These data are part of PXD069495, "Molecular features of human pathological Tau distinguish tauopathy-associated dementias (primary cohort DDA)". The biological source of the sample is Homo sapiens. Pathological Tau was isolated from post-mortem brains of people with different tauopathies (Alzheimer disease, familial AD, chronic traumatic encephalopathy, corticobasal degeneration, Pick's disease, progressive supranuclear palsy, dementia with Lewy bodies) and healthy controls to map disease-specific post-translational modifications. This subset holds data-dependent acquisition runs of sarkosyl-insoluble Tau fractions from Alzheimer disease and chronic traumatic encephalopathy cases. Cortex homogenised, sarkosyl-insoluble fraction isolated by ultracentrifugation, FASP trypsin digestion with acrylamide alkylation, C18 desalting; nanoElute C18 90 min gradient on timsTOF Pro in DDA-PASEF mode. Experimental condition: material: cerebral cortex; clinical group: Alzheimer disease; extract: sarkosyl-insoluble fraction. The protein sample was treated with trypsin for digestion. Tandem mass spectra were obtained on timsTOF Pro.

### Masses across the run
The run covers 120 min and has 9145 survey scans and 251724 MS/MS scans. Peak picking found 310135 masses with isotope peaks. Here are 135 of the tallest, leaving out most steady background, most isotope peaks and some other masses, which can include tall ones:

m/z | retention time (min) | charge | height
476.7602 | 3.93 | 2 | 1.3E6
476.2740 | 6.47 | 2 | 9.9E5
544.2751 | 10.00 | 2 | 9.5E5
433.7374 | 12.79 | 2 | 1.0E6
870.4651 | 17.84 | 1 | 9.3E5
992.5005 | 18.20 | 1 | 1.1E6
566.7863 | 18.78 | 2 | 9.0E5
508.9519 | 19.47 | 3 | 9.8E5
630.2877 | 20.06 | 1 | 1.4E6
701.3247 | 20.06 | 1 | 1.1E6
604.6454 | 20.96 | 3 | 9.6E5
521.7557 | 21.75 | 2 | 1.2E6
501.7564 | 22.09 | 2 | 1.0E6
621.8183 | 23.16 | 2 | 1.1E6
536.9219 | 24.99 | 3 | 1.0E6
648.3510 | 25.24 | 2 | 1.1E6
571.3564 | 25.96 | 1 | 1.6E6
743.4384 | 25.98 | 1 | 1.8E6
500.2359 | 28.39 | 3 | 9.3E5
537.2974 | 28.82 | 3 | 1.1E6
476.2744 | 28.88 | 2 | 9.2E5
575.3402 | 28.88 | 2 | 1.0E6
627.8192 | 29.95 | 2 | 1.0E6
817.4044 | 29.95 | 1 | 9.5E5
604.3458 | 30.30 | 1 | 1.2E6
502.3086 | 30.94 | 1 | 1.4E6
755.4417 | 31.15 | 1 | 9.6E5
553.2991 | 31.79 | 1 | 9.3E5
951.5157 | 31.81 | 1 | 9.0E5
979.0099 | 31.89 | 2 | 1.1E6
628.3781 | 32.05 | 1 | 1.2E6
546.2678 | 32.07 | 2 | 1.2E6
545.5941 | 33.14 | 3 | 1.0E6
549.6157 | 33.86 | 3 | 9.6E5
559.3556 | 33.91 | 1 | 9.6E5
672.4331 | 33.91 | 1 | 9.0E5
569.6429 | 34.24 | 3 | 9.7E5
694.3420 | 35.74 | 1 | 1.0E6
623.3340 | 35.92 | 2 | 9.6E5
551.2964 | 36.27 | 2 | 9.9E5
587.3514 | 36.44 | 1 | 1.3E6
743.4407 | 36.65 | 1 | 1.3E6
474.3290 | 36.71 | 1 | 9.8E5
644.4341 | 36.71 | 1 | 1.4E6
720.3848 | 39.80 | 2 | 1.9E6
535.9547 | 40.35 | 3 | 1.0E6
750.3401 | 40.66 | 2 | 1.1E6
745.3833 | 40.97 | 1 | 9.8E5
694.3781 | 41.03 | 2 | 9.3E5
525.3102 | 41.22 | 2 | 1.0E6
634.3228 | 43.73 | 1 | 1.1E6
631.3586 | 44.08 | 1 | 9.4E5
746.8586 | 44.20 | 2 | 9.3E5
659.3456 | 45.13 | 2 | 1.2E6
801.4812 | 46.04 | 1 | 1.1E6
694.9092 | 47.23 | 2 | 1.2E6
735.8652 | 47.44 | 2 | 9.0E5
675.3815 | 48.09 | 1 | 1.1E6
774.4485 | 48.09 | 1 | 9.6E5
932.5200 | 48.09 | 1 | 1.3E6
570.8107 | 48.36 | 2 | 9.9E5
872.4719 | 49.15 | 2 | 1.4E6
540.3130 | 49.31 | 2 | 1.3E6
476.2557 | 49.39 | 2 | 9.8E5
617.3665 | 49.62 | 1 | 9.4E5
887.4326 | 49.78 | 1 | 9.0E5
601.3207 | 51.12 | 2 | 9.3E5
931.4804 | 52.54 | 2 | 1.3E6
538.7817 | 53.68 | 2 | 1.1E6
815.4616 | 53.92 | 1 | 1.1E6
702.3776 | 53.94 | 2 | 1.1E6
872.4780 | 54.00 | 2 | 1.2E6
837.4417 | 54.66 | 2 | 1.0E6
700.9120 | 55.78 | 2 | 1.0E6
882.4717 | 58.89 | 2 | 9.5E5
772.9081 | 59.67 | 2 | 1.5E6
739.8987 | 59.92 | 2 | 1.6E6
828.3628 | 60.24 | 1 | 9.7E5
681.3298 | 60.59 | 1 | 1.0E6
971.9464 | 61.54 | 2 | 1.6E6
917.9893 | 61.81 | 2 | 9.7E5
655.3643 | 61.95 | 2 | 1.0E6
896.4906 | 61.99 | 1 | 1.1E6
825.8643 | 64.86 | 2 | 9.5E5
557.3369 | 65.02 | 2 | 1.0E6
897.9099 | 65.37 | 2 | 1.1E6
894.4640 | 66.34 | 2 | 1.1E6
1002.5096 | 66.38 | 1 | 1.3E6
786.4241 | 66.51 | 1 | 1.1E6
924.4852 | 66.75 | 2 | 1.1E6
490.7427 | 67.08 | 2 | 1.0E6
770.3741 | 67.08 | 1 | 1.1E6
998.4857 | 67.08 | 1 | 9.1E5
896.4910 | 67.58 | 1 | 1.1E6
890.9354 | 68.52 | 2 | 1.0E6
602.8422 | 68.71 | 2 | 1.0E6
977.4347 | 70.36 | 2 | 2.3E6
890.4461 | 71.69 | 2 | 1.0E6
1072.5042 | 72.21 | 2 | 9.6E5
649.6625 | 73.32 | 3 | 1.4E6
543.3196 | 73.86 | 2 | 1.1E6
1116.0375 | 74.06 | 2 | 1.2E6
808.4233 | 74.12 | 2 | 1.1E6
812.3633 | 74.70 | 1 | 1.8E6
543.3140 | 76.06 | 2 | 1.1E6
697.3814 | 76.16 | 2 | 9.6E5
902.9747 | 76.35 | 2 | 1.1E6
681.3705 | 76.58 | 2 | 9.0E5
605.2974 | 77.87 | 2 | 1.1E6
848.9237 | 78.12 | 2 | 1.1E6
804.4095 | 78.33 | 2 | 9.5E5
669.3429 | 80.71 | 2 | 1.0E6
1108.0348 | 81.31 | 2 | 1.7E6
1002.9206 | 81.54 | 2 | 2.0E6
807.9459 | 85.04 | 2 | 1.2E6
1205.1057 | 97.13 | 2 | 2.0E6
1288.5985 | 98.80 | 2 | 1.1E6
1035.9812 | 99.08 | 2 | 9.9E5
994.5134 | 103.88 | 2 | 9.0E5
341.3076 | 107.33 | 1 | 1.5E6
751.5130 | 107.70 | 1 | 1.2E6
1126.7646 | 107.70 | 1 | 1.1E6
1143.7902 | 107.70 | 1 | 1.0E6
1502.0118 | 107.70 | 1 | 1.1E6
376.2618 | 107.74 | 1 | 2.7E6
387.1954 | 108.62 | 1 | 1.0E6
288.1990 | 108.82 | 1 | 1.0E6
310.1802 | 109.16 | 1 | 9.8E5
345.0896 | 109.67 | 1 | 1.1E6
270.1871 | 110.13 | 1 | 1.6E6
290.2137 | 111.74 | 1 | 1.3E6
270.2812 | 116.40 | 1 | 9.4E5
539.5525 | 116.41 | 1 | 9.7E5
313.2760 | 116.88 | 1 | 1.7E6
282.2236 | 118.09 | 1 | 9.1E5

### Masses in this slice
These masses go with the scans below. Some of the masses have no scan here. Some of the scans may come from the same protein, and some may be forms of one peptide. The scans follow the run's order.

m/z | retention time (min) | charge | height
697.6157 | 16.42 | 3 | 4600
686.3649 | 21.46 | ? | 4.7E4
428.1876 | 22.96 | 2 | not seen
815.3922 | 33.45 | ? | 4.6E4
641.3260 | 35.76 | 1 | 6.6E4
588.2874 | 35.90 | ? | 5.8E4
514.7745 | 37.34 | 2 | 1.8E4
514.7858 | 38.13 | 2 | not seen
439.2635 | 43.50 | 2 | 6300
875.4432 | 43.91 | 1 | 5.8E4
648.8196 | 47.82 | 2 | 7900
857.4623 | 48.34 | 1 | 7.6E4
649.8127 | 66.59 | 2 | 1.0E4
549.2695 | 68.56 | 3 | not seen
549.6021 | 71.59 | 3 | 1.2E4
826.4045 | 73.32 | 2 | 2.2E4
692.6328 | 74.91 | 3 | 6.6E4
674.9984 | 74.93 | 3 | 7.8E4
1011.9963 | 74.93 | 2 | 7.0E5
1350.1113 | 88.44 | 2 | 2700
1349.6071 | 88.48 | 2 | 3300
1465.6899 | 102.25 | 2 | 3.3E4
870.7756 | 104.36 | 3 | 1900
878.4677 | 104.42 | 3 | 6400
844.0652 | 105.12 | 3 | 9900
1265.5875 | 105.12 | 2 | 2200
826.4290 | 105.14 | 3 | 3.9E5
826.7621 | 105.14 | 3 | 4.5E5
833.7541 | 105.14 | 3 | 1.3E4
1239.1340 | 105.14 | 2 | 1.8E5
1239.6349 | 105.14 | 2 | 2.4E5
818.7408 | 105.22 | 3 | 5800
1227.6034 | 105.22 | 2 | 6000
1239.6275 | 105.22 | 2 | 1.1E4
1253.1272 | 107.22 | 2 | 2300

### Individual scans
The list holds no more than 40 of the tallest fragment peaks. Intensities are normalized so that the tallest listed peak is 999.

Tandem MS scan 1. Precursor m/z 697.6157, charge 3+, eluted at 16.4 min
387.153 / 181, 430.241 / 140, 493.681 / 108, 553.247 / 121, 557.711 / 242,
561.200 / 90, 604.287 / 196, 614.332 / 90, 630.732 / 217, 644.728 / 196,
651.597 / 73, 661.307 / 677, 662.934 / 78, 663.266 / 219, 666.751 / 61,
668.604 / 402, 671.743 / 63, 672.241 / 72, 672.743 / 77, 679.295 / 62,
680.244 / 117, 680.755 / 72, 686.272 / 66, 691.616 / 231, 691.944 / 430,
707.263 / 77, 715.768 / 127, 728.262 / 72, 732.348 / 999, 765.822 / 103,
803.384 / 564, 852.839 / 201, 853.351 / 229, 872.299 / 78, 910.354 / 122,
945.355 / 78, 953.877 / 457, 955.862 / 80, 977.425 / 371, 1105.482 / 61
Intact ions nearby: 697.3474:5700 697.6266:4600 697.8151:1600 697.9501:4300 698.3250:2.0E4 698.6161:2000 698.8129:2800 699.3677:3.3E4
Peptide: SPSDC(pam)C(pam)HNQC(pam)AAGC(pam)TGPR
Est. probability: 99%
Source protein: Epidermal growth factor receptor (EGFR, P00533)
Labelled peaks: b4 (387.15); y4 (430.24); b8++ (493.68); y10++ (553.25); b9++ (557.71); b5 (561.20); y5 (604.29); b10++ (644.73); y6 (661.31); y17+++ (668.60); b11-NH3++ (671.74); b11-NH3++ isotope (672.24); b11-NH3++ 2nd isotope (672.74); b11++ (680.24); prec-H2O+++ (691.62); prec-NH3+++ (691.94); b12-NH3++ (707.26); b12++ (715.77); y7 (732.35); y13++ (765.82); y8 (803.38); y14++ (852.84); b7 (872.30); y15++ (910.35); y16-NH3++ (945.36); y16++ (953.88); y9 (977.43); y10 (1105.48)

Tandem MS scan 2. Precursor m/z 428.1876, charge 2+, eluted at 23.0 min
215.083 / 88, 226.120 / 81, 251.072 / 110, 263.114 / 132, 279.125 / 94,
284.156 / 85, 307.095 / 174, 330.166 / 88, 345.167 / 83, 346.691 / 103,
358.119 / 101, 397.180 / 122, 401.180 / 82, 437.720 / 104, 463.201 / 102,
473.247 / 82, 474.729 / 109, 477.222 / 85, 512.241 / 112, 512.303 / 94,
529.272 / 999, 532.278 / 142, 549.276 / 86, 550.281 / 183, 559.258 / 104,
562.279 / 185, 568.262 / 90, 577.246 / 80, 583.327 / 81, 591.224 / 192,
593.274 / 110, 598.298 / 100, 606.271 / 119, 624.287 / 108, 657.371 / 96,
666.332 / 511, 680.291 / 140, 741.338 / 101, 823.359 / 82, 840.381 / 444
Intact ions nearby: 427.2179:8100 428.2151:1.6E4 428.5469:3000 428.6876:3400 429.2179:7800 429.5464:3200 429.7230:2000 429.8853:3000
Peptide: not identified

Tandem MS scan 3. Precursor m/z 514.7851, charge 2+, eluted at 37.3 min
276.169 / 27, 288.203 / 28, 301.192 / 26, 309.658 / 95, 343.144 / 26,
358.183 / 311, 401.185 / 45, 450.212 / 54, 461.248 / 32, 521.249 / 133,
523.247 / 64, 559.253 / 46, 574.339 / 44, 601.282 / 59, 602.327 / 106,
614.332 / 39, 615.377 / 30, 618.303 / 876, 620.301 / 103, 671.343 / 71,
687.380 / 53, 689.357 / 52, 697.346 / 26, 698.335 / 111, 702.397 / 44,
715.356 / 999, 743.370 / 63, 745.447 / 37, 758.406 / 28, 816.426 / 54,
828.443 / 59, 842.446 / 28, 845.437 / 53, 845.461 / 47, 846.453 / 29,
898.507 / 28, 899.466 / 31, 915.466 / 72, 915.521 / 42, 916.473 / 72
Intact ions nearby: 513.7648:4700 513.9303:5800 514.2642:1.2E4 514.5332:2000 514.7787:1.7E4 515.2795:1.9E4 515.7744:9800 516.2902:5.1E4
Peptide: LSLPPAC(pam)TR
Est. probability: 99%
Source protein: Creatine kinase U-type, mitochondrial (CKMT1A, P12532) (or a close relative)
Labelled peaks: y2 (276.17); y5++ (309.66); internal PAC(pam) (343.14); y6++ (358.18); y3 (450.21); y4 (521.25); y5-NH3 (601.28); y5 (618.30); y6-H2O (697.35); y6-NH3 (698.34); y6 (715.36); y7 (828.44); y8 (915.47); y8 isotope (916.47)

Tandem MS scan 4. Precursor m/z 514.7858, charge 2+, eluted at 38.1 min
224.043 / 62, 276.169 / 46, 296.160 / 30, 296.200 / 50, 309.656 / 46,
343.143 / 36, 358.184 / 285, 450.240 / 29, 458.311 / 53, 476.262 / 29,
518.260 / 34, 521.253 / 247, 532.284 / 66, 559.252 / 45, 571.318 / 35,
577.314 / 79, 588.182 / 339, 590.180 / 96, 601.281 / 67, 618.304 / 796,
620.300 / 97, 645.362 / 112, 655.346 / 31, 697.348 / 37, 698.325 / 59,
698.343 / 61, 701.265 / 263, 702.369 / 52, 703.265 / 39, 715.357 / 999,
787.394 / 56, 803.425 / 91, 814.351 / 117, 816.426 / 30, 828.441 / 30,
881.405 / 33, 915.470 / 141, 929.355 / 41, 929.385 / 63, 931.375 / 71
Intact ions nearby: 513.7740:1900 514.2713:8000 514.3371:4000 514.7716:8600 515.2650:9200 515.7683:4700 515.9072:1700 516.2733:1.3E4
The same precursor as scan 3. Recurring here: that scan's y2, y4, y5, y5++, y6, y6++, y7 and y8.
Peptide: LSLPPAC(pam)TR
Est. probability: 99%
Source protein: Creatine kinase U-type, mitochondrial (CKMT1A, P12532) (or a close relative)
Labelled peaks: y2 (276.17); b3-H2O (296.20); y5++ (309.66); internal PAC(pam) (343.14); y6++ (358.18); y4 (521.25); y5-NH3 (601.28); y5 (618.30); y6-H2O (697.35); y6-NH3 (698.33); y6 (715.36); y7 (828.44); y8 (915.47)

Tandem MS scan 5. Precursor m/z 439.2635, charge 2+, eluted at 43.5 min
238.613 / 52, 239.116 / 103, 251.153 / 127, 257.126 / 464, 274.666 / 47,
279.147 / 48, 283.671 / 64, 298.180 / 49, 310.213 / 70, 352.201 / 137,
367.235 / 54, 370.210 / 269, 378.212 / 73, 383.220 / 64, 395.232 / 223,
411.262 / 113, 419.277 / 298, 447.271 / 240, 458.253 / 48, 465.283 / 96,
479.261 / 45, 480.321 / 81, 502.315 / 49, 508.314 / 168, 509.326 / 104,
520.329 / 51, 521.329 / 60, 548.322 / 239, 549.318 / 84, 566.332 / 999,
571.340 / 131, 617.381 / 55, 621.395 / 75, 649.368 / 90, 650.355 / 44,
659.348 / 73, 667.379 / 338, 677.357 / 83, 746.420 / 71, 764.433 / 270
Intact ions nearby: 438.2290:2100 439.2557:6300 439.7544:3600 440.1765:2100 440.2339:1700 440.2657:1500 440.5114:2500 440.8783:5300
Peptide: IPTPVIHT
Est. probability: 99%
Source protein: Creatine kinase U-type, mitochondrial (CKMT1A, P12532)
Labelled peaks: y2-H2O (239.12); internal IH (251.15); y2 (257.13); y5-H2O++ (274.67); y5++ (283.67); internal TPV (298.18); internal PVI (310.21); y3-H2O (352.20); y3 (370.21); internal PTPV (395.23); internal TPVI (411.26); internal PVIH (447.27); a5 (480.32); b5 (508.31); y5-H2O (548.32); y5 (566.33); b6 (621.40); y6-H2O (649.37); y6 (667.38); y7-H2O (746.42); y7 (764.43)

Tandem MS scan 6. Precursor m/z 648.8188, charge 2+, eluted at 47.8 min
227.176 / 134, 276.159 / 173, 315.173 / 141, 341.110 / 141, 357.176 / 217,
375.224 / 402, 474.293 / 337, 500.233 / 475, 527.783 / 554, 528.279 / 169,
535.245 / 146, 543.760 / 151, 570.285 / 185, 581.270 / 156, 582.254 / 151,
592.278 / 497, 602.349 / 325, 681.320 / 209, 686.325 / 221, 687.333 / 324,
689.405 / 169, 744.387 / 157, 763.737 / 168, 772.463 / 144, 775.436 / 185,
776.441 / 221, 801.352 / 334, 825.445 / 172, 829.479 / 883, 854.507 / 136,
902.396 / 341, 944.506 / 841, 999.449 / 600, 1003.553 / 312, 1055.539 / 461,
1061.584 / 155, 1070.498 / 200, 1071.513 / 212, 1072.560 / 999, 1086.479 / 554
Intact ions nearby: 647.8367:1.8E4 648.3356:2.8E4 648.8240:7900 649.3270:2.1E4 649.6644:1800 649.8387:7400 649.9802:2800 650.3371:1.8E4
Peptide: LPSPTDSNFYR
Est. probability: 99%
Source protein: Epidermal growth factor receptor (EGFR, P00533)
Labelled peaks: y8++ (500.23); y10++ (592.28); y5 (686.33); y6 (801.35); y7 (902.40); y8 (999.45); y9 (1086.48)

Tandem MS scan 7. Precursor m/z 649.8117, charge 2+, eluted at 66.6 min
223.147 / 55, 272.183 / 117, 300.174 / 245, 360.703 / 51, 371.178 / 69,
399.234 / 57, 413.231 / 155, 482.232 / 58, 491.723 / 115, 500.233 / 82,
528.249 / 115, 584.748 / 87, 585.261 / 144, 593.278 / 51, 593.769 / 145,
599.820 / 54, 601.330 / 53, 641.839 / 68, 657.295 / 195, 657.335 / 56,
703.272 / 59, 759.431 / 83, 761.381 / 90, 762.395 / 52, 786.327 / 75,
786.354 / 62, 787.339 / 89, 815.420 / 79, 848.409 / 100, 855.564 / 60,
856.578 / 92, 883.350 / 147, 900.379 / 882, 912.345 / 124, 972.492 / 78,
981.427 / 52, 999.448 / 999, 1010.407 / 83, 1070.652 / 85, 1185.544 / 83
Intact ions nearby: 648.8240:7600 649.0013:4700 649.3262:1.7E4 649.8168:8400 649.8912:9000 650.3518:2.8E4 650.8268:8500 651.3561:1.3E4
Peptide: IWVNEEDHTR
Est. probability: 99%
Source protein: Creatine kinase U-type, mitochondrial (CKMT1A, P12532)
Labelled peaks: b2 (300.17); b3 (399.23); y3 (413.23); y8-NH3++ (491.72); y8++ (500.23); y4 (528.25); y9-NH3++ (584.75); y9++ (593.28); y5 (657.30); y6 (786.33); y7-NH3 (883.35); y7 (900.38); y8-H2O (981.43); y8 (999.45); y9 (1185.54)

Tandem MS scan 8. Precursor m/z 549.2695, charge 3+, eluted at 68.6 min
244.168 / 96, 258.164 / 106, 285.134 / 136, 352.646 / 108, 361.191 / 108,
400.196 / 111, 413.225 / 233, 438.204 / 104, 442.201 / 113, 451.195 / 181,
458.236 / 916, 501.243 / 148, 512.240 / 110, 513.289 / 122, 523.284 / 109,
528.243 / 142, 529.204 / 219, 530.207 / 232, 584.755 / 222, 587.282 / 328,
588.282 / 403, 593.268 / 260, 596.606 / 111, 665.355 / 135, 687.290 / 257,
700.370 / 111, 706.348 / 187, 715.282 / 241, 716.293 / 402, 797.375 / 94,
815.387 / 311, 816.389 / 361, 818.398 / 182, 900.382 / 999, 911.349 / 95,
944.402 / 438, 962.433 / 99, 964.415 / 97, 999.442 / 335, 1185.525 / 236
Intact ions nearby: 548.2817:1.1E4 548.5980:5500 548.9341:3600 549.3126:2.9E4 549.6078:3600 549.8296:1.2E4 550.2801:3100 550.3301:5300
Against scan 7, the neutral mass is about 347.18 Da heavier. The peaks in common include scan 7's y3, y4, y7, y8, y9 and y9++.
Peptide: SFLIWVNEEDHTR
Est. probability: 99%
Source protein: Creatine kinase U-type, mitochondrial (CKMT1A, P12532)
Labelled peaks: internal WVN (400.20); y3 (413.23); y4 (528.24); y9-NH3++ (584.76); y9++ (593.27); y11++ (706.35); y7 (900.38); y8 (999.44); y9 (1185.53)
Looks chimeric with: HFEDWIDLEPEGR (3+, m/z 548.25): b2 (285.13); y4 (458.24); b4 (529.20); b5 (715.28); y7 (815.39)

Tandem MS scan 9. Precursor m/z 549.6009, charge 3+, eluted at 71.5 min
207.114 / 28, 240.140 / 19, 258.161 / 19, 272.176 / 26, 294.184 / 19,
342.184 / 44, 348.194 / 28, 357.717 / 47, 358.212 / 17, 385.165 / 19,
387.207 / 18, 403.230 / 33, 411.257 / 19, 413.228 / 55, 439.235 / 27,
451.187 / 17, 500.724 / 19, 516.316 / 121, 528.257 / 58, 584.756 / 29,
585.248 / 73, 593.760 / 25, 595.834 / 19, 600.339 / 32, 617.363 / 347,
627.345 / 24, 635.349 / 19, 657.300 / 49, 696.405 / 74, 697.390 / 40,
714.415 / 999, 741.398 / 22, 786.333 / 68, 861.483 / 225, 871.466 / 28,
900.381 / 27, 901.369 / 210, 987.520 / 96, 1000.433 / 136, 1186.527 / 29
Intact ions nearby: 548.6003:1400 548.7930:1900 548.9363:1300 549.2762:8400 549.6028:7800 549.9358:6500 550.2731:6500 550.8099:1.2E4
Against scan 8, this peptide measures about 0.99 Da heavier. Recurring here: that scan's y3. Shifted by that mass, divided by the ion's charge: that scan's y7 to 901.37, y8 to 1000.43, y9 to 1186.53, y9++ to 593.76.
Peptide: SFLIWVN(deam)EEDHTR
Est. probability: 99%
Source protein: Creatine kinase U-type, mitochondrial (CKMT1A, P12532)
Labelled peaks: y3++ (207.11); y2-H2O (258.16); b3 (348.19); y6-NH3++ (385.17); y3 (413.23); y7++ (451.19); y8++ (500.72); y4 (528.26); y9-H2O++ (584.76); y9-NH3++ (585.25); y9++ (593.76); y5 (657.30); y6 (786.33); y7 (901.37); y8 (1000.43); y9 (1186.53)

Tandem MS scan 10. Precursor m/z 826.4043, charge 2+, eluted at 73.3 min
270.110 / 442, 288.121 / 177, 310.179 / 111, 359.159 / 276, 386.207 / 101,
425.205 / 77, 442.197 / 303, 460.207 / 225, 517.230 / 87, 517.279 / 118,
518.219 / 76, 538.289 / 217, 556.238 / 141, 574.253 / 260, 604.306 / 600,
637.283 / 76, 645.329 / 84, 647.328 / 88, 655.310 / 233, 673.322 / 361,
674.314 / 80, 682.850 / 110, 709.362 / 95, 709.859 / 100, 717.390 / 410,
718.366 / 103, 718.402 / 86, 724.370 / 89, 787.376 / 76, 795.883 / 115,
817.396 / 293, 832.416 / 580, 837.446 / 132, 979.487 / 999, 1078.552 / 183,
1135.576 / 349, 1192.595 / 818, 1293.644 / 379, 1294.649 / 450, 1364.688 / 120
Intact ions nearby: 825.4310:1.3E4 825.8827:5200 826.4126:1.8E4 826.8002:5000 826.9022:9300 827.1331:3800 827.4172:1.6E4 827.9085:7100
Peptide: DTAATGGVFDISNLDR
Est. probability: 99%
Source protein: Creatine kinase U-type, mitochondrial (CKMT1A, P12532)
Labelled peaks: b3-H2O (270.11); b3 (288.12); b4 (359.16); y3-NH3 (386.21); b5-H2O (442.20); b5 (460.21); b6 (517.23); y4 (517.28); b7-H2O (556.24); b7 (574.25); y5 (604.31); y12++ (647.33); b8-H2O (655.31); b8 (673.32); y13++ (682.85); y14-H2O++ (709.36); y14-NH3++ (709.86); y6 (717.39); y14++ (718.37); prec-H2O++ (817.40); y7 (832.42); y8 (979.49); y9 (1078.55); y10 (1135.58); y11 (1192.60); y12 (1293.64); y12 isotope (1294.65); y13 (1364.69)

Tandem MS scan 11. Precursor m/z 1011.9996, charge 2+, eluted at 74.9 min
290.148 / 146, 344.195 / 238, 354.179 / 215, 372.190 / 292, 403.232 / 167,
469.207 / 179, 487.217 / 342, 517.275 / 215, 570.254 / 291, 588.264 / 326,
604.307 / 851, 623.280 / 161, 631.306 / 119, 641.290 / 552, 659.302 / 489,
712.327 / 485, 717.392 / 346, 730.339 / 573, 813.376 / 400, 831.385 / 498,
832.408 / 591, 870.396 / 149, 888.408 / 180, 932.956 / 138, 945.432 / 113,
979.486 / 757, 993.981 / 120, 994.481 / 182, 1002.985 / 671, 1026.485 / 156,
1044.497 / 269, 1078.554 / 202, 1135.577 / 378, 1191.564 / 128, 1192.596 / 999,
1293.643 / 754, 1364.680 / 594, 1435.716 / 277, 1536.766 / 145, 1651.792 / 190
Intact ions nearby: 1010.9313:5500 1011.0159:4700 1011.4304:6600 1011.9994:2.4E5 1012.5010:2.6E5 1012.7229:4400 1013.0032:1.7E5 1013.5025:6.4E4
Relative to scan 10, this peptide measures about 371.19 Da heavier. The peaks in common include scan 10's y6, y7, y8, y9, y10, y11, y12 and y13. Shifted by that mass: scan 10's b3 to 659.30 (b8 here), b4 to 730.34 (b9 here), b5 to 831.39 (b10 here), b6 to 888.41 (b11 here), b7 to 945.43 (b12 here).
Peptide: GTGGVDTAATGGVFDISNLDR
Est. probability: 99%
Source protein: Creatine kinase U-type, mitochondrial (CKMT1A, P12532)
Labelled peaks: y2 (290.15); a5 (344.20); b5-H2O (354.18); b5 (372.19); y3 (403.23); b6-H2O (469.21); b6 (487.22); y4 (517.28); b7-H2O (570.25); b7 (588.26); y5 (604.31); a8 (631.31); b8-H2O (641.29); b8 (659.30); b9-H2O (712.33); y6 (717.39); b9 (730.34); b10-H2O (813.38); b10 (831.39); y7 (832.41); b11-H2O (870.40); b11 (888.41); y19++ (932.96); b12 (945.43); y8 (979.49); prec-H2O++ (1002.99); b13-H2O (1026.49); b13 (1044.50); y9 (1078.55); y10 (1135.58); b14 (1191.56); y11 (1192.60); y12 (1293.64); y13 (1364.68); y14 (1435.72); y15 (1536.77); y16 (1651.79)

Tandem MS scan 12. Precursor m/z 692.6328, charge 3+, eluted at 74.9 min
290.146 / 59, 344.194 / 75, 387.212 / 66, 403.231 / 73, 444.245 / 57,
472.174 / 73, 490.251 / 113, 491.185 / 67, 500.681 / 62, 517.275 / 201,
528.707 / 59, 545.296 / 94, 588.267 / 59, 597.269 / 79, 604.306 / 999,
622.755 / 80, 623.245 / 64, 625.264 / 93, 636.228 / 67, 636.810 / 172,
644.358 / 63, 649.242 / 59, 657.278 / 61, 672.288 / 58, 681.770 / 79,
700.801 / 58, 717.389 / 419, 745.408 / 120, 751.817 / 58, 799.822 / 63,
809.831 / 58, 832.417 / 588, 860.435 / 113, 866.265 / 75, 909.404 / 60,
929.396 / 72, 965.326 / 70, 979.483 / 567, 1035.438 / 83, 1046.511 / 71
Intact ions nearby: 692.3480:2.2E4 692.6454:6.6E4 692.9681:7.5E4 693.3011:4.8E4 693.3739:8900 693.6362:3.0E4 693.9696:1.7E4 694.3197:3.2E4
Peptide: GTGGVDTAATGGVFDISNLDR with an iron(III) ion in place of three protons (+52.911 Da) (unlocalised)
Est. probability: 40%
Other contenders: anything else, 60%
Source protein: Creatine kinase U-type, mitochondrial (CKMT1A, P12532), if the peptide is right
Labelled peaks: y2 (290.15); y3 (403.23); y8++ (490.25); y4 (517.28); y5 (604.31); y6 (717.39); y7 (832.42); y8 (979.48)

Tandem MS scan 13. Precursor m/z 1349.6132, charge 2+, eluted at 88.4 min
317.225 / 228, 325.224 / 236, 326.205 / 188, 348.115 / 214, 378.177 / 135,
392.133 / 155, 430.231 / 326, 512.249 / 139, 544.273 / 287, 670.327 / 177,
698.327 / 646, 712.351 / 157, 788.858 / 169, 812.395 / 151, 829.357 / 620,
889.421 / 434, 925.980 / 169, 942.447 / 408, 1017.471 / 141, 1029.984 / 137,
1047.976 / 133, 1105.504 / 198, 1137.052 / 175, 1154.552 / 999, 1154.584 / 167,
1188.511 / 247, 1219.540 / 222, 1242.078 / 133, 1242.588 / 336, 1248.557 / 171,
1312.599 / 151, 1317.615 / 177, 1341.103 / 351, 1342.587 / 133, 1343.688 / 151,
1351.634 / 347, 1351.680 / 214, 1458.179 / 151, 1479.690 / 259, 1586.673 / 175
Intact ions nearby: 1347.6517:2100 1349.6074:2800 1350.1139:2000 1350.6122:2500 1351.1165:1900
Peptide: DTC(pam)PPLMLYNPTTYQMDVNPEGK
Est. probability: 90%
Source protein: Epidermal growth factor receptor (EGFR, P00533)
Labelled peaks: y4 (430.23); y5 (544.27); a6 (670.33); b6 (698.33); y14-NH3++ (788.86); b7 (829.36); y8 (889.42); b8 (942.45); y9 (1017.47); b9 (1105.50); y20++ (1154.55); b10 (1219.54); prec-NH3++ (1341.10); y13 (1479.69)

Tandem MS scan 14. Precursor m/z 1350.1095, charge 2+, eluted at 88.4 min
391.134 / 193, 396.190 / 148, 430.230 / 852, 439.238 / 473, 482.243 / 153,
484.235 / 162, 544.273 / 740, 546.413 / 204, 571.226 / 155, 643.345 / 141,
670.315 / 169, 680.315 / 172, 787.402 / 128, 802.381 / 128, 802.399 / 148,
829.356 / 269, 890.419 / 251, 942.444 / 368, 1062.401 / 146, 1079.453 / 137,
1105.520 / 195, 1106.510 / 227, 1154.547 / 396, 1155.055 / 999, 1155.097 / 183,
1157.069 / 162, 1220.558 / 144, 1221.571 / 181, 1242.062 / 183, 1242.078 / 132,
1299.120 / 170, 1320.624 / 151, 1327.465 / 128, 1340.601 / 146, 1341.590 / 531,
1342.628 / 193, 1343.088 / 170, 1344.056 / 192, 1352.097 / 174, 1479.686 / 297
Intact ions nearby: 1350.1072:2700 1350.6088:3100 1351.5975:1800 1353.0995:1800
Against scan 13, this peptide measures about 0.99 Da heavier. The peaks in common include that scan's b7, b8, b9, y4, y5 and y13. Moved by the same mass, divided by the ion's charge: scan 13's y20++ to 1155.06.
Peptide: DTC(pam)PPLMLYN(deam)PTTYQMDVNPEGK
Est. probability: 80%
Other contenders: DTC(pam)PPLMLYNPTTYQMDVNPEGK with an M+1 precursor, 5%; anything else, 15%
A deamidated peptide is hard to tell from a heavier isotope of the unmodified one.
Source protein: Epidermal growth factor receptor (EGFR, P00533)
Labelled peaks for the first candidate: b3 (391.13); y4 (430.23); internal PPLM (439.24); internal C(pam)PPL (482.24); y5 (544.27); y6 (643.35); b6-H2O (680.32); b7 (829.36); b8 (942.44); b9 (1105.52); y19++ (1106.51); y20++ (1155.06); y21++ (1242.06); prec-NH3++ (1341.59); y13 (1479.69)

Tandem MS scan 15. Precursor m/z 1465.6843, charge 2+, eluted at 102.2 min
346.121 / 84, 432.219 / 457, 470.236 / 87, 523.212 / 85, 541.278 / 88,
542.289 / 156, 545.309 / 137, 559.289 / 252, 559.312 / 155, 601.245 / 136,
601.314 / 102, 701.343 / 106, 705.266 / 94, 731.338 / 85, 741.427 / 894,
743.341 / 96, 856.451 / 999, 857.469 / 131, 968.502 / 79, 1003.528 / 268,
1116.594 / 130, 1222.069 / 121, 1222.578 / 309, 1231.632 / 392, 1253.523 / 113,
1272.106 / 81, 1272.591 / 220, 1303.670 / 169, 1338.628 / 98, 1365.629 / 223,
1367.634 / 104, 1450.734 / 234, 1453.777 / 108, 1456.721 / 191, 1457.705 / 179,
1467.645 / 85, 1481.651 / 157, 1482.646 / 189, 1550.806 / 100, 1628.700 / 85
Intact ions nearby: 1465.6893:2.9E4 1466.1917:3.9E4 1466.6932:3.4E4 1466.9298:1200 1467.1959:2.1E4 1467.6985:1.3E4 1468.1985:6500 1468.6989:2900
Peptide: TVGMVAGDEETYEVFADLFDPVIQER
Est. probability: 99%
Source protein: Creatine kinase U-type, mitochondrial (CKMT1A, P12532)
Labelled peaks: y3 (432.22); b5-H2O (470.24); b6-H2O (541.28); y4 (545.31); b6 (559.29); b8 (731.34); y6 (741.43); y7 (856.45); y8 (1003.53); y9 (1116.59); y21++ (1222.07); y21++ isotope (1222.58); y10 (1231.63); b12 (1253.52); y24++ (1365.63); b14 (1481.65); b14 isotope (1482.65); b15 (1628.70)

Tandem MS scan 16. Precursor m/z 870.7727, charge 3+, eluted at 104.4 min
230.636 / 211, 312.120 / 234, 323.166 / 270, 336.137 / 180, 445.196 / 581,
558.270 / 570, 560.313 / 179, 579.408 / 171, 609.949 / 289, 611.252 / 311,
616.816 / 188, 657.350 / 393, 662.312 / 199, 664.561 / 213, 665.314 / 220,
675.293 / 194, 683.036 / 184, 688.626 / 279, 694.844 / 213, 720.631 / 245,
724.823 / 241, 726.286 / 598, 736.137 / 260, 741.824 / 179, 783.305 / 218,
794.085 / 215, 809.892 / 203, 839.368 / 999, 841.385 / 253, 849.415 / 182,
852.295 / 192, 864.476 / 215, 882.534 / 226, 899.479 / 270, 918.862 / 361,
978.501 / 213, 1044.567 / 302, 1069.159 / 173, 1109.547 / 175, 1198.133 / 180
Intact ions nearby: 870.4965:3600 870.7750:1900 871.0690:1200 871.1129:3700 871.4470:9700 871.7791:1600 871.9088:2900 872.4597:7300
Peptide: SEVELVQLVIDGVNYLIDC(triox)ERR
Est. probability: 35%
Other contenders: anything else, 65%
Source protein: Creatine kinase U-type, mitochondrial (CKMT1A, P12532), if the peptide is right
Labelled peaks: y3++ (230.64); b4 (445.20); b5 (558.27); y4 (611.25); b6 (657.35); y5 (726.29); y12-H2O++ (741.82); y6 (839.37)

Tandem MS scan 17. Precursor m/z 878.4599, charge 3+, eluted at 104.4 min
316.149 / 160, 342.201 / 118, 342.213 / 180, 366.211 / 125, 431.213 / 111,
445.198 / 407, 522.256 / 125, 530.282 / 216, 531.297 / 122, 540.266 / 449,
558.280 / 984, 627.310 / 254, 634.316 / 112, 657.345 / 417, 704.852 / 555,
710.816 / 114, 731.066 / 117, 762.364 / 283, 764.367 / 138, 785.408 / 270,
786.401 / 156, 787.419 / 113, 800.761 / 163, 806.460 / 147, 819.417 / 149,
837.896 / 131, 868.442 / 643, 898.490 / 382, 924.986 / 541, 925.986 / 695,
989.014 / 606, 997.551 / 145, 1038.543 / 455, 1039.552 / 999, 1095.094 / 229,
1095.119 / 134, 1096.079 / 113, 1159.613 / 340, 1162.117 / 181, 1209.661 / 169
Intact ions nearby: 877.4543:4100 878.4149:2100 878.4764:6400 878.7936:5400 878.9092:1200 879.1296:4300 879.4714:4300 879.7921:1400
Peptide: SEVELVQLVIDGVNYLIDC(pam)ERR
Est. probability: 90%
Source protein: Creatine kinase U-type, mitochondrial (CKMT1A, P12532)
Labelled peaks: b3 (316.15); internal VEL (342.20); b4 (445.20); a5 (530.28); b5-H2O (540.27); b5 (558.28); y4 (634.32); b6 (657.35); y11++ (704.85); y12++ (762.36); b7 (785.41); y14++ (868.44); b8 (898.49); y15++ (924.99); y16++ (989.01); b9 (997.55); y17++ (1038.54); y18++ (1095.09); y19++ (1159.61)

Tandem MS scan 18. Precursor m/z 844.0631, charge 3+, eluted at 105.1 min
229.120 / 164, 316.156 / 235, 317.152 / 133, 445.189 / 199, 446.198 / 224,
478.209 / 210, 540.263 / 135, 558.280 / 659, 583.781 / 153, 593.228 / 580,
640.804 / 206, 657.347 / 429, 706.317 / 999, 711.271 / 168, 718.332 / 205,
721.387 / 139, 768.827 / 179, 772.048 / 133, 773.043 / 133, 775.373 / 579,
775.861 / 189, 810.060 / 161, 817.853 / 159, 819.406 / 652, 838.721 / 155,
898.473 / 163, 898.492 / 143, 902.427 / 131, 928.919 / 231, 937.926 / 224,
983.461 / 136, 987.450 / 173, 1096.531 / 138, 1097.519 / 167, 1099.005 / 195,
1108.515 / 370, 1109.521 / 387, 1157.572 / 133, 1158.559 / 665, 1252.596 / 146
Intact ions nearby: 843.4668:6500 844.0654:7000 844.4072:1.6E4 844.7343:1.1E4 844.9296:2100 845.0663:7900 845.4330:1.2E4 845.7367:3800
Against scan 17, this peptide measures about 103.19 Da lighter. Recurring here: that scan's b3, b4, b5, b6 and b8.
Peptide: SEVELVQLVIDGVNYLIDC(pam)ER with an iron(III) ion in place of three protons (+52.911 Da) (unlocalised)
Est. probability: 90%
Source protein: Creatine kinase U-type, mitochondrial (CKMT1A, P12532)
Labelled peaks: internal EV (229.12); b3 (316.16); b4 (445.19); y3 (478.21); b5-H2O (540.26); b5 (558.28); y4 (593.23); b6 (657.35); y5 (706.32); y6 (819.41); b8 (898.49); y15-NH3++ (928.92); y18-H2O++ (1099.01); y19++ (1157.57); y10 (1252.60)

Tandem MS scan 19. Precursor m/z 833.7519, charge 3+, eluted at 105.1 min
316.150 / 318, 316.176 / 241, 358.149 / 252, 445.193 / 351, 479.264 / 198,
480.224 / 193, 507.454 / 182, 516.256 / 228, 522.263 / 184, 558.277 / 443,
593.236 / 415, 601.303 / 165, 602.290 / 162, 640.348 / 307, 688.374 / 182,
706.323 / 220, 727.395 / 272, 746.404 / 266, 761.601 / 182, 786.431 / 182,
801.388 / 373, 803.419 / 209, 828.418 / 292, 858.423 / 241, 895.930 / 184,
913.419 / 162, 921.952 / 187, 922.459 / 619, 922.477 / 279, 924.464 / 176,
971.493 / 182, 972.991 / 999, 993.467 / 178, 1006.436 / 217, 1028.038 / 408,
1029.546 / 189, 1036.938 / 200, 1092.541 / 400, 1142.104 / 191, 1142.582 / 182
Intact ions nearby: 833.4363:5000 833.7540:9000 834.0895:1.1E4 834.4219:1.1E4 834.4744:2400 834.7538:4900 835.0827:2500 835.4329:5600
Peptide: SEVELVQLVIDGVNYLIDC(pam)ER with a sodium ion in place of a proton (+21.982 Da) (unlocalised)
Est. probability: 40%
Other contenders: anything else, 60%
Source protein: Creatine kinase U-type, mitochondrial (CKMT1A, P12532), if the peptide is right
Labelled peaks: b3 (316.15); b4 (445.19); b5 (558.28); y4 (593.24); y5 (706.32); y13++ (801.39); y15++ (921.95); y16++ (971.49); y17++ (1028.04); y18++ (1092.54); y19++ (1142.10)

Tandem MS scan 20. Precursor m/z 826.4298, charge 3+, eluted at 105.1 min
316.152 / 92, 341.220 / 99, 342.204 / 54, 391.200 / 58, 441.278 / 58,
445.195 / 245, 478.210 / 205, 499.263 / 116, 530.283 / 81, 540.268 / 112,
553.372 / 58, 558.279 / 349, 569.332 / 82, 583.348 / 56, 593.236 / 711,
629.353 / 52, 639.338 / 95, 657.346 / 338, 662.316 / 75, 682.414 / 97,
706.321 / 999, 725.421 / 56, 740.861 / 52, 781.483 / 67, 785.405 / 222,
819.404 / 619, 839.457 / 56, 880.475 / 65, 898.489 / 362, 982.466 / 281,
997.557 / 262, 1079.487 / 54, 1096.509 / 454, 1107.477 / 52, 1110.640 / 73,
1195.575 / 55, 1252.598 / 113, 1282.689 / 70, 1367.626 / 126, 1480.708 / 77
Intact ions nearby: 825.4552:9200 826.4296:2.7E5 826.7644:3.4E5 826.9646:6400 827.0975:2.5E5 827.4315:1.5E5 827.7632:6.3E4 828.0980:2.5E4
Relative to scan 18, this peptide measures about 52.90 Da lighter. Shared peaks include that scan's b5, b6, b8, y3, y4, y5, y6 and y10.
Peptide: SEVELVQLVIDGVNYLIDC(pam)ER
Est. probability: 99%
Source protein: Creatine kinase U-type, mitochondrial (CKMT1A, P12532)
Labelled peaks: b3 (316.15); internal LVQ (341.22); internal VEL (342.20); internal NYL (391.20); b4 (445.20); y3 (478.21); a5 (530.28); b5-H2O (540.27); b5 (558.28); y4 (593.24); a6 (629.35); b6-H2O (639.34); b6 (657.35); y5 (706.32); y12++ (740.86); b7 (785.41); y6 (819.40); b8-H2O (880.48); b8 (898.49); y7 (982.47); b9 (997.56); y8-NH3 (1079.49); y8 (1096.51); b10 (1110.64); y9 (1195.58); y10 (1252.60); b12 (1282.69); y11 (1367.63); y12 (1480.71)

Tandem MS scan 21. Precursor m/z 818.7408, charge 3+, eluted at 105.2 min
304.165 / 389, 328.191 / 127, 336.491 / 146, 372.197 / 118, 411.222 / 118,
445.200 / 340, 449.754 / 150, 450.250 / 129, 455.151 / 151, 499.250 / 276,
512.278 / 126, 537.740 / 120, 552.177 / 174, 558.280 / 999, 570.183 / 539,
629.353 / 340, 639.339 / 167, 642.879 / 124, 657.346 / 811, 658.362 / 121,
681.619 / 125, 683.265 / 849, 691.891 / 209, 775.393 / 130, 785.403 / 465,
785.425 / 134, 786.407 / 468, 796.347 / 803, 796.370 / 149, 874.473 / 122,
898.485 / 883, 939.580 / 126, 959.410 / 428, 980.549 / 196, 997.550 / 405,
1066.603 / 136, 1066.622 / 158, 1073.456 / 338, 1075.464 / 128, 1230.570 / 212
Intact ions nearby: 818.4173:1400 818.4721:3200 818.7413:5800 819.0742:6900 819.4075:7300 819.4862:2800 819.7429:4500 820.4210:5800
Relative to scan 20, the neutral mass is about 23.07 Da lighter. The peaks in common include that scan's b4, b5, b6, b7, b8 and b9. Shifted by that mass: that scan's y3 to 455.15, y4 to 570.18, y5 to 683.27, y6 to 796.35, y7 to 959.41.
Peptide: SEVELVQLVIDGVNYLIDC(triox)ER
Est. probability: 85%
Other contenders: anything else, 15%
Source protein: Creatine kinase U-type, mitochondrial (CKMT1A, P12532)
Labelled peaks: y2 (304.17); b4 (445.20); y3 (455.15); y4-H2O (552.18); b5 (558.28); y4 (570.18); a6 (629.35); b6-H2O (639.34); b6 (657.35); y5 (683.27); b7 (785.40); b7 isotope (786.41); y6 (796.35); b8 (898.49); y7 (959.41); b9 (997.55); y8 (1073.46)

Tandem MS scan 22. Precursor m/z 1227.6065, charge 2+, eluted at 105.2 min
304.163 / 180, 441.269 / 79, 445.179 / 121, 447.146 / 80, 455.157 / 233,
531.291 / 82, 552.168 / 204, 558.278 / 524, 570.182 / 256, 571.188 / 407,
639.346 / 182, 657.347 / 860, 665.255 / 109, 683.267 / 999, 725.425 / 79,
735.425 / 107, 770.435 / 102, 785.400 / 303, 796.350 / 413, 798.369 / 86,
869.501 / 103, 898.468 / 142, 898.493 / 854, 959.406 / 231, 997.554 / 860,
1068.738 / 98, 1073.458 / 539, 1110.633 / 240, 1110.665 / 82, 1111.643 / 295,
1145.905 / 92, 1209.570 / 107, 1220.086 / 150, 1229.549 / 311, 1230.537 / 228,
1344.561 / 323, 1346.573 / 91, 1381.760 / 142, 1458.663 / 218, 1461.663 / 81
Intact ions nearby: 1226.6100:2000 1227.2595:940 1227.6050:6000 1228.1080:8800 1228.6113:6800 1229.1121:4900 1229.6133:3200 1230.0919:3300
The same neutral mass as scan 21, at another charge and at about the same time. Recurring here: that scan's b9, y2, y3, y4, y5, y6, y7 and y8.
Peptide: SEVELVQLVIDGVNYLIDC(triox)ER
Est. probability: 90%
Source protein: Creatine kinase U-type, mitochondrial (CKMT1A, P12532)
Labelled peaks: y2 (304.16); internal VELV (441.27); y3 (455.16); y4-H2O (552.17); b5 (558.28); y4 (570.18); b6 (657.35); y5-H2O (665.26); y5 (683.27); b7 (785.40); y6 (796.35); b8 (898.49); y7 (959.41); b9 (997.55); y8 (1073.46); b10 (1110.63); b10 isotope (1111.64); y10 (1229.55); y11 (1344.56); b13 (1381.76)

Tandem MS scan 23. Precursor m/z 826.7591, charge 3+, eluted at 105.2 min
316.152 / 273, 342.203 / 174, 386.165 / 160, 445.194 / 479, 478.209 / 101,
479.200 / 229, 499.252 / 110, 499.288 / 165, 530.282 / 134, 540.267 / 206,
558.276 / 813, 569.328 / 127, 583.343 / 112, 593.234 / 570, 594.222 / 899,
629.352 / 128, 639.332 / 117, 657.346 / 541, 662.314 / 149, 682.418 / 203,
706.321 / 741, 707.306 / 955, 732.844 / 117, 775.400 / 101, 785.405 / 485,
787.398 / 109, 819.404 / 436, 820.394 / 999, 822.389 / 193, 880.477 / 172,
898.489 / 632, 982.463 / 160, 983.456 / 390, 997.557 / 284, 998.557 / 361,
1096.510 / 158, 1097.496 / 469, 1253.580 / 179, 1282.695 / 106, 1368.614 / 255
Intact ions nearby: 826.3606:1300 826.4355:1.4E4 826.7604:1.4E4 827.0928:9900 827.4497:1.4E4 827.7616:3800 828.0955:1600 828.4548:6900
Against scan 20, this peptide measures about 0.99 Da heavier. The peaks in common include that scan's b8, b9, b12, y3, y4, y5, y6 and y7. Moved by the same mass: scan 20's y8 to 1097.50, y10 to 1253.58, y11 to 1368.61.
Peptide: SEVELVQLVIDGVN(deam)YLIDC(pam)ER
Est. probability: 90%
Source protein: Creatine kinase U-type, mitochondrial (CKMT1A, P12532)
Labelled peaks: b3 (316.15); internal VEL (342.20); b4 (445.19); y3 (478.21); a5 (530.28); b5-H2O (540.27); b5 (558.28); y4 (593.23); a6 (629.35); b6-H2O (639.33); b6 (657.35); y5 (706.32); y12-NH3++ (732.84); b7 (785.41); y6 (819.40); b8-H2O (880.48); b8 (898.49); y7 (982.46); b9 (997.56); y8 (1097.50); y10 (1253.58); b12 (1282.70); y11 (1368.61)

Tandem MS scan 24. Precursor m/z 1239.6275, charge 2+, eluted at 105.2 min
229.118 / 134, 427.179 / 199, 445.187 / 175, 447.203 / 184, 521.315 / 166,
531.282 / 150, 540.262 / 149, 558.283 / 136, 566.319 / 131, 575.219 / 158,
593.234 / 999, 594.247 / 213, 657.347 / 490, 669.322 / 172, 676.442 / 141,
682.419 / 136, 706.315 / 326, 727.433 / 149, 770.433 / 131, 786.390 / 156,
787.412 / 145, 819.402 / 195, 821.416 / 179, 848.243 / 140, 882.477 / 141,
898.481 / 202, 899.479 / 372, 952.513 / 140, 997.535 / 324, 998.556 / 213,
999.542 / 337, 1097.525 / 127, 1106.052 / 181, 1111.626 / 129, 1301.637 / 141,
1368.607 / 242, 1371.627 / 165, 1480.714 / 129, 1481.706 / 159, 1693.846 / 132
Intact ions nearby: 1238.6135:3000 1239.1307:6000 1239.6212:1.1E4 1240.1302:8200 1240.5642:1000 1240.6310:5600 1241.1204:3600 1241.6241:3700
Same neutral mass as scan 23, in a different charge state and at about the same time. Recurring here: scan 23's b4, b5, b6, b8, y4, y5, y6 and y11.
Peptide: SEVELVQLVIDGVN(deam)YLIDC(pam)ER
Est. probability: 65%
Other contenders: SEVELVQ(deam)LVIDGVNYLIDC(pam)ER, 30%
The peaks do not settle the modification site.
Source protein: Creatine kinase U-type, mitochondrial (CKMT1A, P12532)
Labelled peaks for the first candidate: internal EV (229.12); b4-H2O (427.18); b4 (445.19); b5-H2O (540.26); b5 (558.28); y4-H2O (575.22); y4 (593.23); b6 (657.35); y5 (706.32); y6 (819.40); b8 (898.48); y11 (1368.61); y12 (1481.71); y14 (1693.85)

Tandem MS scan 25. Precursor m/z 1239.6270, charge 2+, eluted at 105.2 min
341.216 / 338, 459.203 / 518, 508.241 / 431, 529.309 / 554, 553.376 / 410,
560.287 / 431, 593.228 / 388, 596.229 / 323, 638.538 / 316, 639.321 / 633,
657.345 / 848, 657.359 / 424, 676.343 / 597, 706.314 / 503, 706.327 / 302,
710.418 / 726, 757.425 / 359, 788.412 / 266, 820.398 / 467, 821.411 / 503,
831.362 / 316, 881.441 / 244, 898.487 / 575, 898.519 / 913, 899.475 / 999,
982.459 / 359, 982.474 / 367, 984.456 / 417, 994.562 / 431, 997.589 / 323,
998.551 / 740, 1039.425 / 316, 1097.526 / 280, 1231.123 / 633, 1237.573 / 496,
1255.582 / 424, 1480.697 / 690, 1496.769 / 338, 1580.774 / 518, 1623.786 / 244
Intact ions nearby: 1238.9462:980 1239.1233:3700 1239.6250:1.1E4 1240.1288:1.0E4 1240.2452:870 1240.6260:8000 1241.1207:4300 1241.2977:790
The same neutral mass as scan 23, in a different charge state and at about the same time. A modification may sit on another residue here, which would move the fragments between the two sites. Shared peaks include that scan's b6, y4, y5 and y7.
Peptide: SEVELVQ(deam)LVIDGVNYLIDC(pam)ER
Est. probability: 60%
Other contenders: SEVELVQLVIDGVN(deam)YLIDC(pam)ER, 5%; anything else, 35%
The peaks do not settle the modification site.
Source protein: Creatine kinase U-type, mitochondrial (CKMT1A, P12532), if the peptide is right
Labelled peaks for the first candidate: y4 (593.23); b6-H2O (639.32); b6 (657.35); y5 (706.31); b8-H2O (881.44); b8 (899.48); y7 (982.46); b9 (998.55); prec-NH3++ (1231.12); y12 (1480.70); b14 (1496.77)

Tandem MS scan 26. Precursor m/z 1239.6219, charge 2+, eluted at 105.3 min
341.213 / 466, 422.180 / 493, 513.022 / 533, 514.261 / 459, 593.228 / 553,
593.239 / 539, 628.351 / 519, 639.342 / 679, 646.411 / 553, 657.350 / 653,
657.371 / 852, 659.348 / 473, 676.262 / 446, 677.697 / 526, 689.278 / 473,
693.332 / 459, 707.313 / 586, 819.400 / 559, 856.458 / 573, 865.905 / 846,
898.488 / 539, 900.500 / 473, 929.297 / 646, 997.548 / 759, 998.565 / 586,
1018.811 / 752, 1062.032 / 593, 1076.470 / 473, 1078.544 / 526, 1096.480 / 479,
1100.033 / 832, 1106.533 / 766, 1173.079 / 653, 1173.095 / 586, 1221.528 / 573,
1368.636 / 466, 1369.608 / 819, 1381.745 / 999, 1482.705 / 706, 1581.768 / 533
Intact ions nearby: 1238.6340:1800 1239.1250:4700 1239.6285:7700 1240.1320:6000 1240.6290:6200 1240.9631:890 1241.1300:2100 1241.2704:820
Peptide: SEVELVQLVIDGVN(deam)YLIDC(pam)ER
Est. probability: 10%
Other contenders: SEVELVQLVIDGVNYLIDC(pam)ER with an M+1 precursor, 5%; SEVELVQLVIDGVNYLIDC(pam)ER(cit), 5%; anything else, 80%
Source protein: Creatine kinase U-type, mitochondrial (CKMT1A, P12532), if the peptide is right
Labelled peaks for the first candidate: y4 (593.24); b6-H2O (639.34); b6 (657.35); y6 (819.40); b8 (898.49); b9 (997.55); y11 (1368.64); b13 (1381.75)

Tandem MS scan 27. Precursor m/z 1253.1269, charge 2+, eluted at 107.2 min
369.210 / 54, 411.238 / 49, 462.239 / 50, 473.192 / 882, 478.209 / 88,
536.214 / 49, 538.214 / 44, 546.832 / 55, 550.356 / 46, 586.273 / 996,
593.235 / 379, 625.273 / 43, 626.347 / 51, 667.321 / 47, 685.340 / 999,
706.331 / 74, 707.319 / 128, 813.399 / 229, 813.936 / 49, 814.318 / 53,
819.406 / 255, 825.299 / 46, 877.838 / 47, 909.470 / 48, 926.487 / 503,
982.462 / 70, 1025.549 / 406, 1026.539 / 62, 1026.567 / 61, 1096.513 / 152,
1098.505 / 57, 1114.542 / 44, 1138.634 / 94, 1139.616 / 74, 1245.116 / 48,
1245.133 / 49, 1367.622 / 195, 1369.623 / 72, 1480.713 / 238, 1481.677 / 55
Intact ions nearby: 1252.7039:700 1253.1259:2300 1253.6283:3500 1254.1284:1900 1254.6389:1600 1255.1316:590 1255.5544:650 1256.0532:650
Compared with scan 20, the neutral mass is about 27.97 Da heavier. Shared peaks include scan 20's y3, y4, y5, y6, y7, y8, y11 and y12. Shifted by that mass: scan 20's b9 to 1025.55, b10 to 1138.63.
Peptide: (fo)-SEVELVQLVIDGVNYLIDC(pam)ER
Est. probability: 90%
Source protein: Creatine kinase U-type, mitochondrial (CKMT1A, P12532)
Labelled peaks: b4 (473.19); y3 (478.21); b5 (586.27); y4 (593.24); b6-H2O (667.32); b6 (685.34); y5 (706.33); b7 (813.40); y6 (819.41); b8-NH3 (909.47); b8 (926.49); y7 (982.46); b9 (1025.55); y8 (1096.51); b10 (1138.63); y11 (1367.62); y12 (1480.71)

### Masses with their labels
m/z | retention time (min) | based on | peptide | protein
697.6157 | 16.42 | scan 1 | SPSDC(pam)C(pam)HNQC(pam)AAGC(pam)TGPR | EGFR
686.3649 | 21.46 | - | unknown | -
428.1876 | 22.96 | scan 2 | unknown | -
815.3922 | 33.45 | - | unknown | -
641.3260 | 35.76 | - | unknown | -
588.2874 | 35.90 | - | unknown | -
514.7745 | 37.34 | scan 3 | LSLPPAC(pam)TR | CKMT1A (or a close relative)
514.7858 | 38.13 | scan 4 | LSLPPAC(pam)TR | CKMT1A (or a close relative)
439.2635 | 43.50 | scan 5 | IPTPVIHT | CKMT1A
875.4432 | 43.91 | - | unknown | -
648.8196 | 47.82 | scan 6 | LPSPTDSNFYR | EGFR
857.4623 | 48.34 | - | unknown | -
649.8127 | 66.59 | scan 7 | IWVNEEDHTR | CKMT1A
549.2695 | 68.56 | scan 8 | SFLIWVNEEDHTR | CKMT1A
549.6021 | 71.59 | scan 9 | SFLIWVN(deam)EEDHTR | CKMT1A
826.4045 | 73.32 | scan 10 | DTAATGGVFDISNLDR | CKMT1A
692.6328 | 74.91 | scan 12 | GTGGVDTAATGGVFDISNLDR plus an iron(III) ion in place of three protons (+52.911 Da), site not determined (only a guess) | CKMT1A, if the peptide is right
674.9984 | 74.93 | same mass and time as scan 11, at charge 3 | GTGGVDTAATGGVFDISNLDR | CKMT1A
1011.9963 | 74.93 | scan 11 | GTGGVDTAATGGVFDISNLDR | CKMT1A
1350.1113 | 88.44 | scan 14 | DTC(pam)PPLMLYN(deam)PTTYQMDVNPEGK (uncertain) | EGFR
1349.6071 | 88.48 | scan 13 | DTC(pam)PPLMLYNPTTYQMDVNPEGK | EGFR
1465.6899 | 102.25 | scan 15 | TVGMVAGDEETYEVFADLFDPVIQER | CKMT1A
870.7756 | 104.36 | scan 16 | SEVELVQLVIDGVNYLIDC(triox)ERR (only a guess) | CKMT1A, if the peptide is right
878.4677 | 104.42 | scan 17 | SEVELVQLVIDGVNYLIDC(pam)ERR | CKMT1A
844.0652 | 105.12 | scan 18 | SEVELVQLVIDGVNYLIDC(pam)ER plus an iron(III) ion in place of three protons (+52.911 Da), site not determined | CKMT1A
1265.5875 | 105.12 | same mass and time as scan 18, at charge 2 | SEVELVQLVIDGVNYLIDC(pam)ER, carrying an iron(III) ion in place of three protons (+52.911 Da) at an undetermined site | CKMT1A
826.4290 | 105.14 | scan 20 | SEVELVQLVIDGVNYLIDC(pam)ER | CKMT1A
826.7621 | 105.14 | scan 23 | SEVELVQLVIDGVN(deam)YLIDC(pam)ER | CKMT1A
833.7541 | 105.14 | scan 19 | SEVELVQLVIDGVNYLIDC(pam)ER with a sodium ion in place of a proton (+21.982 Da); the site is not settled (only a guess) | CKMT1A, if the peptide is right
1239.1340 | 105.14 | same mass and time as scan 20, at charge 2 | SEVELVQLVIDGVNYLIDC(pam)ER | CKMT1A
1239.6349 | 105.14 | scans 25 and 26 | SEVELVQ(deam)LVIDGVNYLIDC(pam)ER (uncertain) | CKMT1A, if the peptide is right
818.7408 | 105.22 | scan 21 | SEVELVQLVIDGVNYLIDC(triox)ER | CKMT1A
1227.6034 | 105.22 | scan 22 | SEVELVQLVIDGVNYLIDC(triox)ER | CKMT1A
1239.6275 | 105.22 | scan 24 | SEVELVQLVIDGVN(deam)YLIDC(pam)ER (site uncertain) | CKMT1A
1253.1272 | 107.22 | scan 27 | (fo)-SEVELVQLVIDGVNYLIDC(pam)ER | CKMT1A

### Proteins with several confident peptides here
- Scans 1, 6, 13 and 14: 3 peptides of Epidermal growth factor receptor (EGFR, P00533). These scans cover residues 227-244, 262-284 and 989-999 of its 1210 residues.
- Scans 3, 4, 5, 7, 8, 9, 10, 11, 15, 17, 18, 20, 21, 22, 23, 24 and 27: 9 peptides of Creatine kinase U-type, mitochondrial (CKMT1A, P12532). These scans cover residues 104-129, 173-181, 257-269, 354-374, 378-399 and 408-415 of its 417 residues. 1 of the peptides could also come from a close relative. Scans 12, 16, 19, 25 and 26 may belong here too.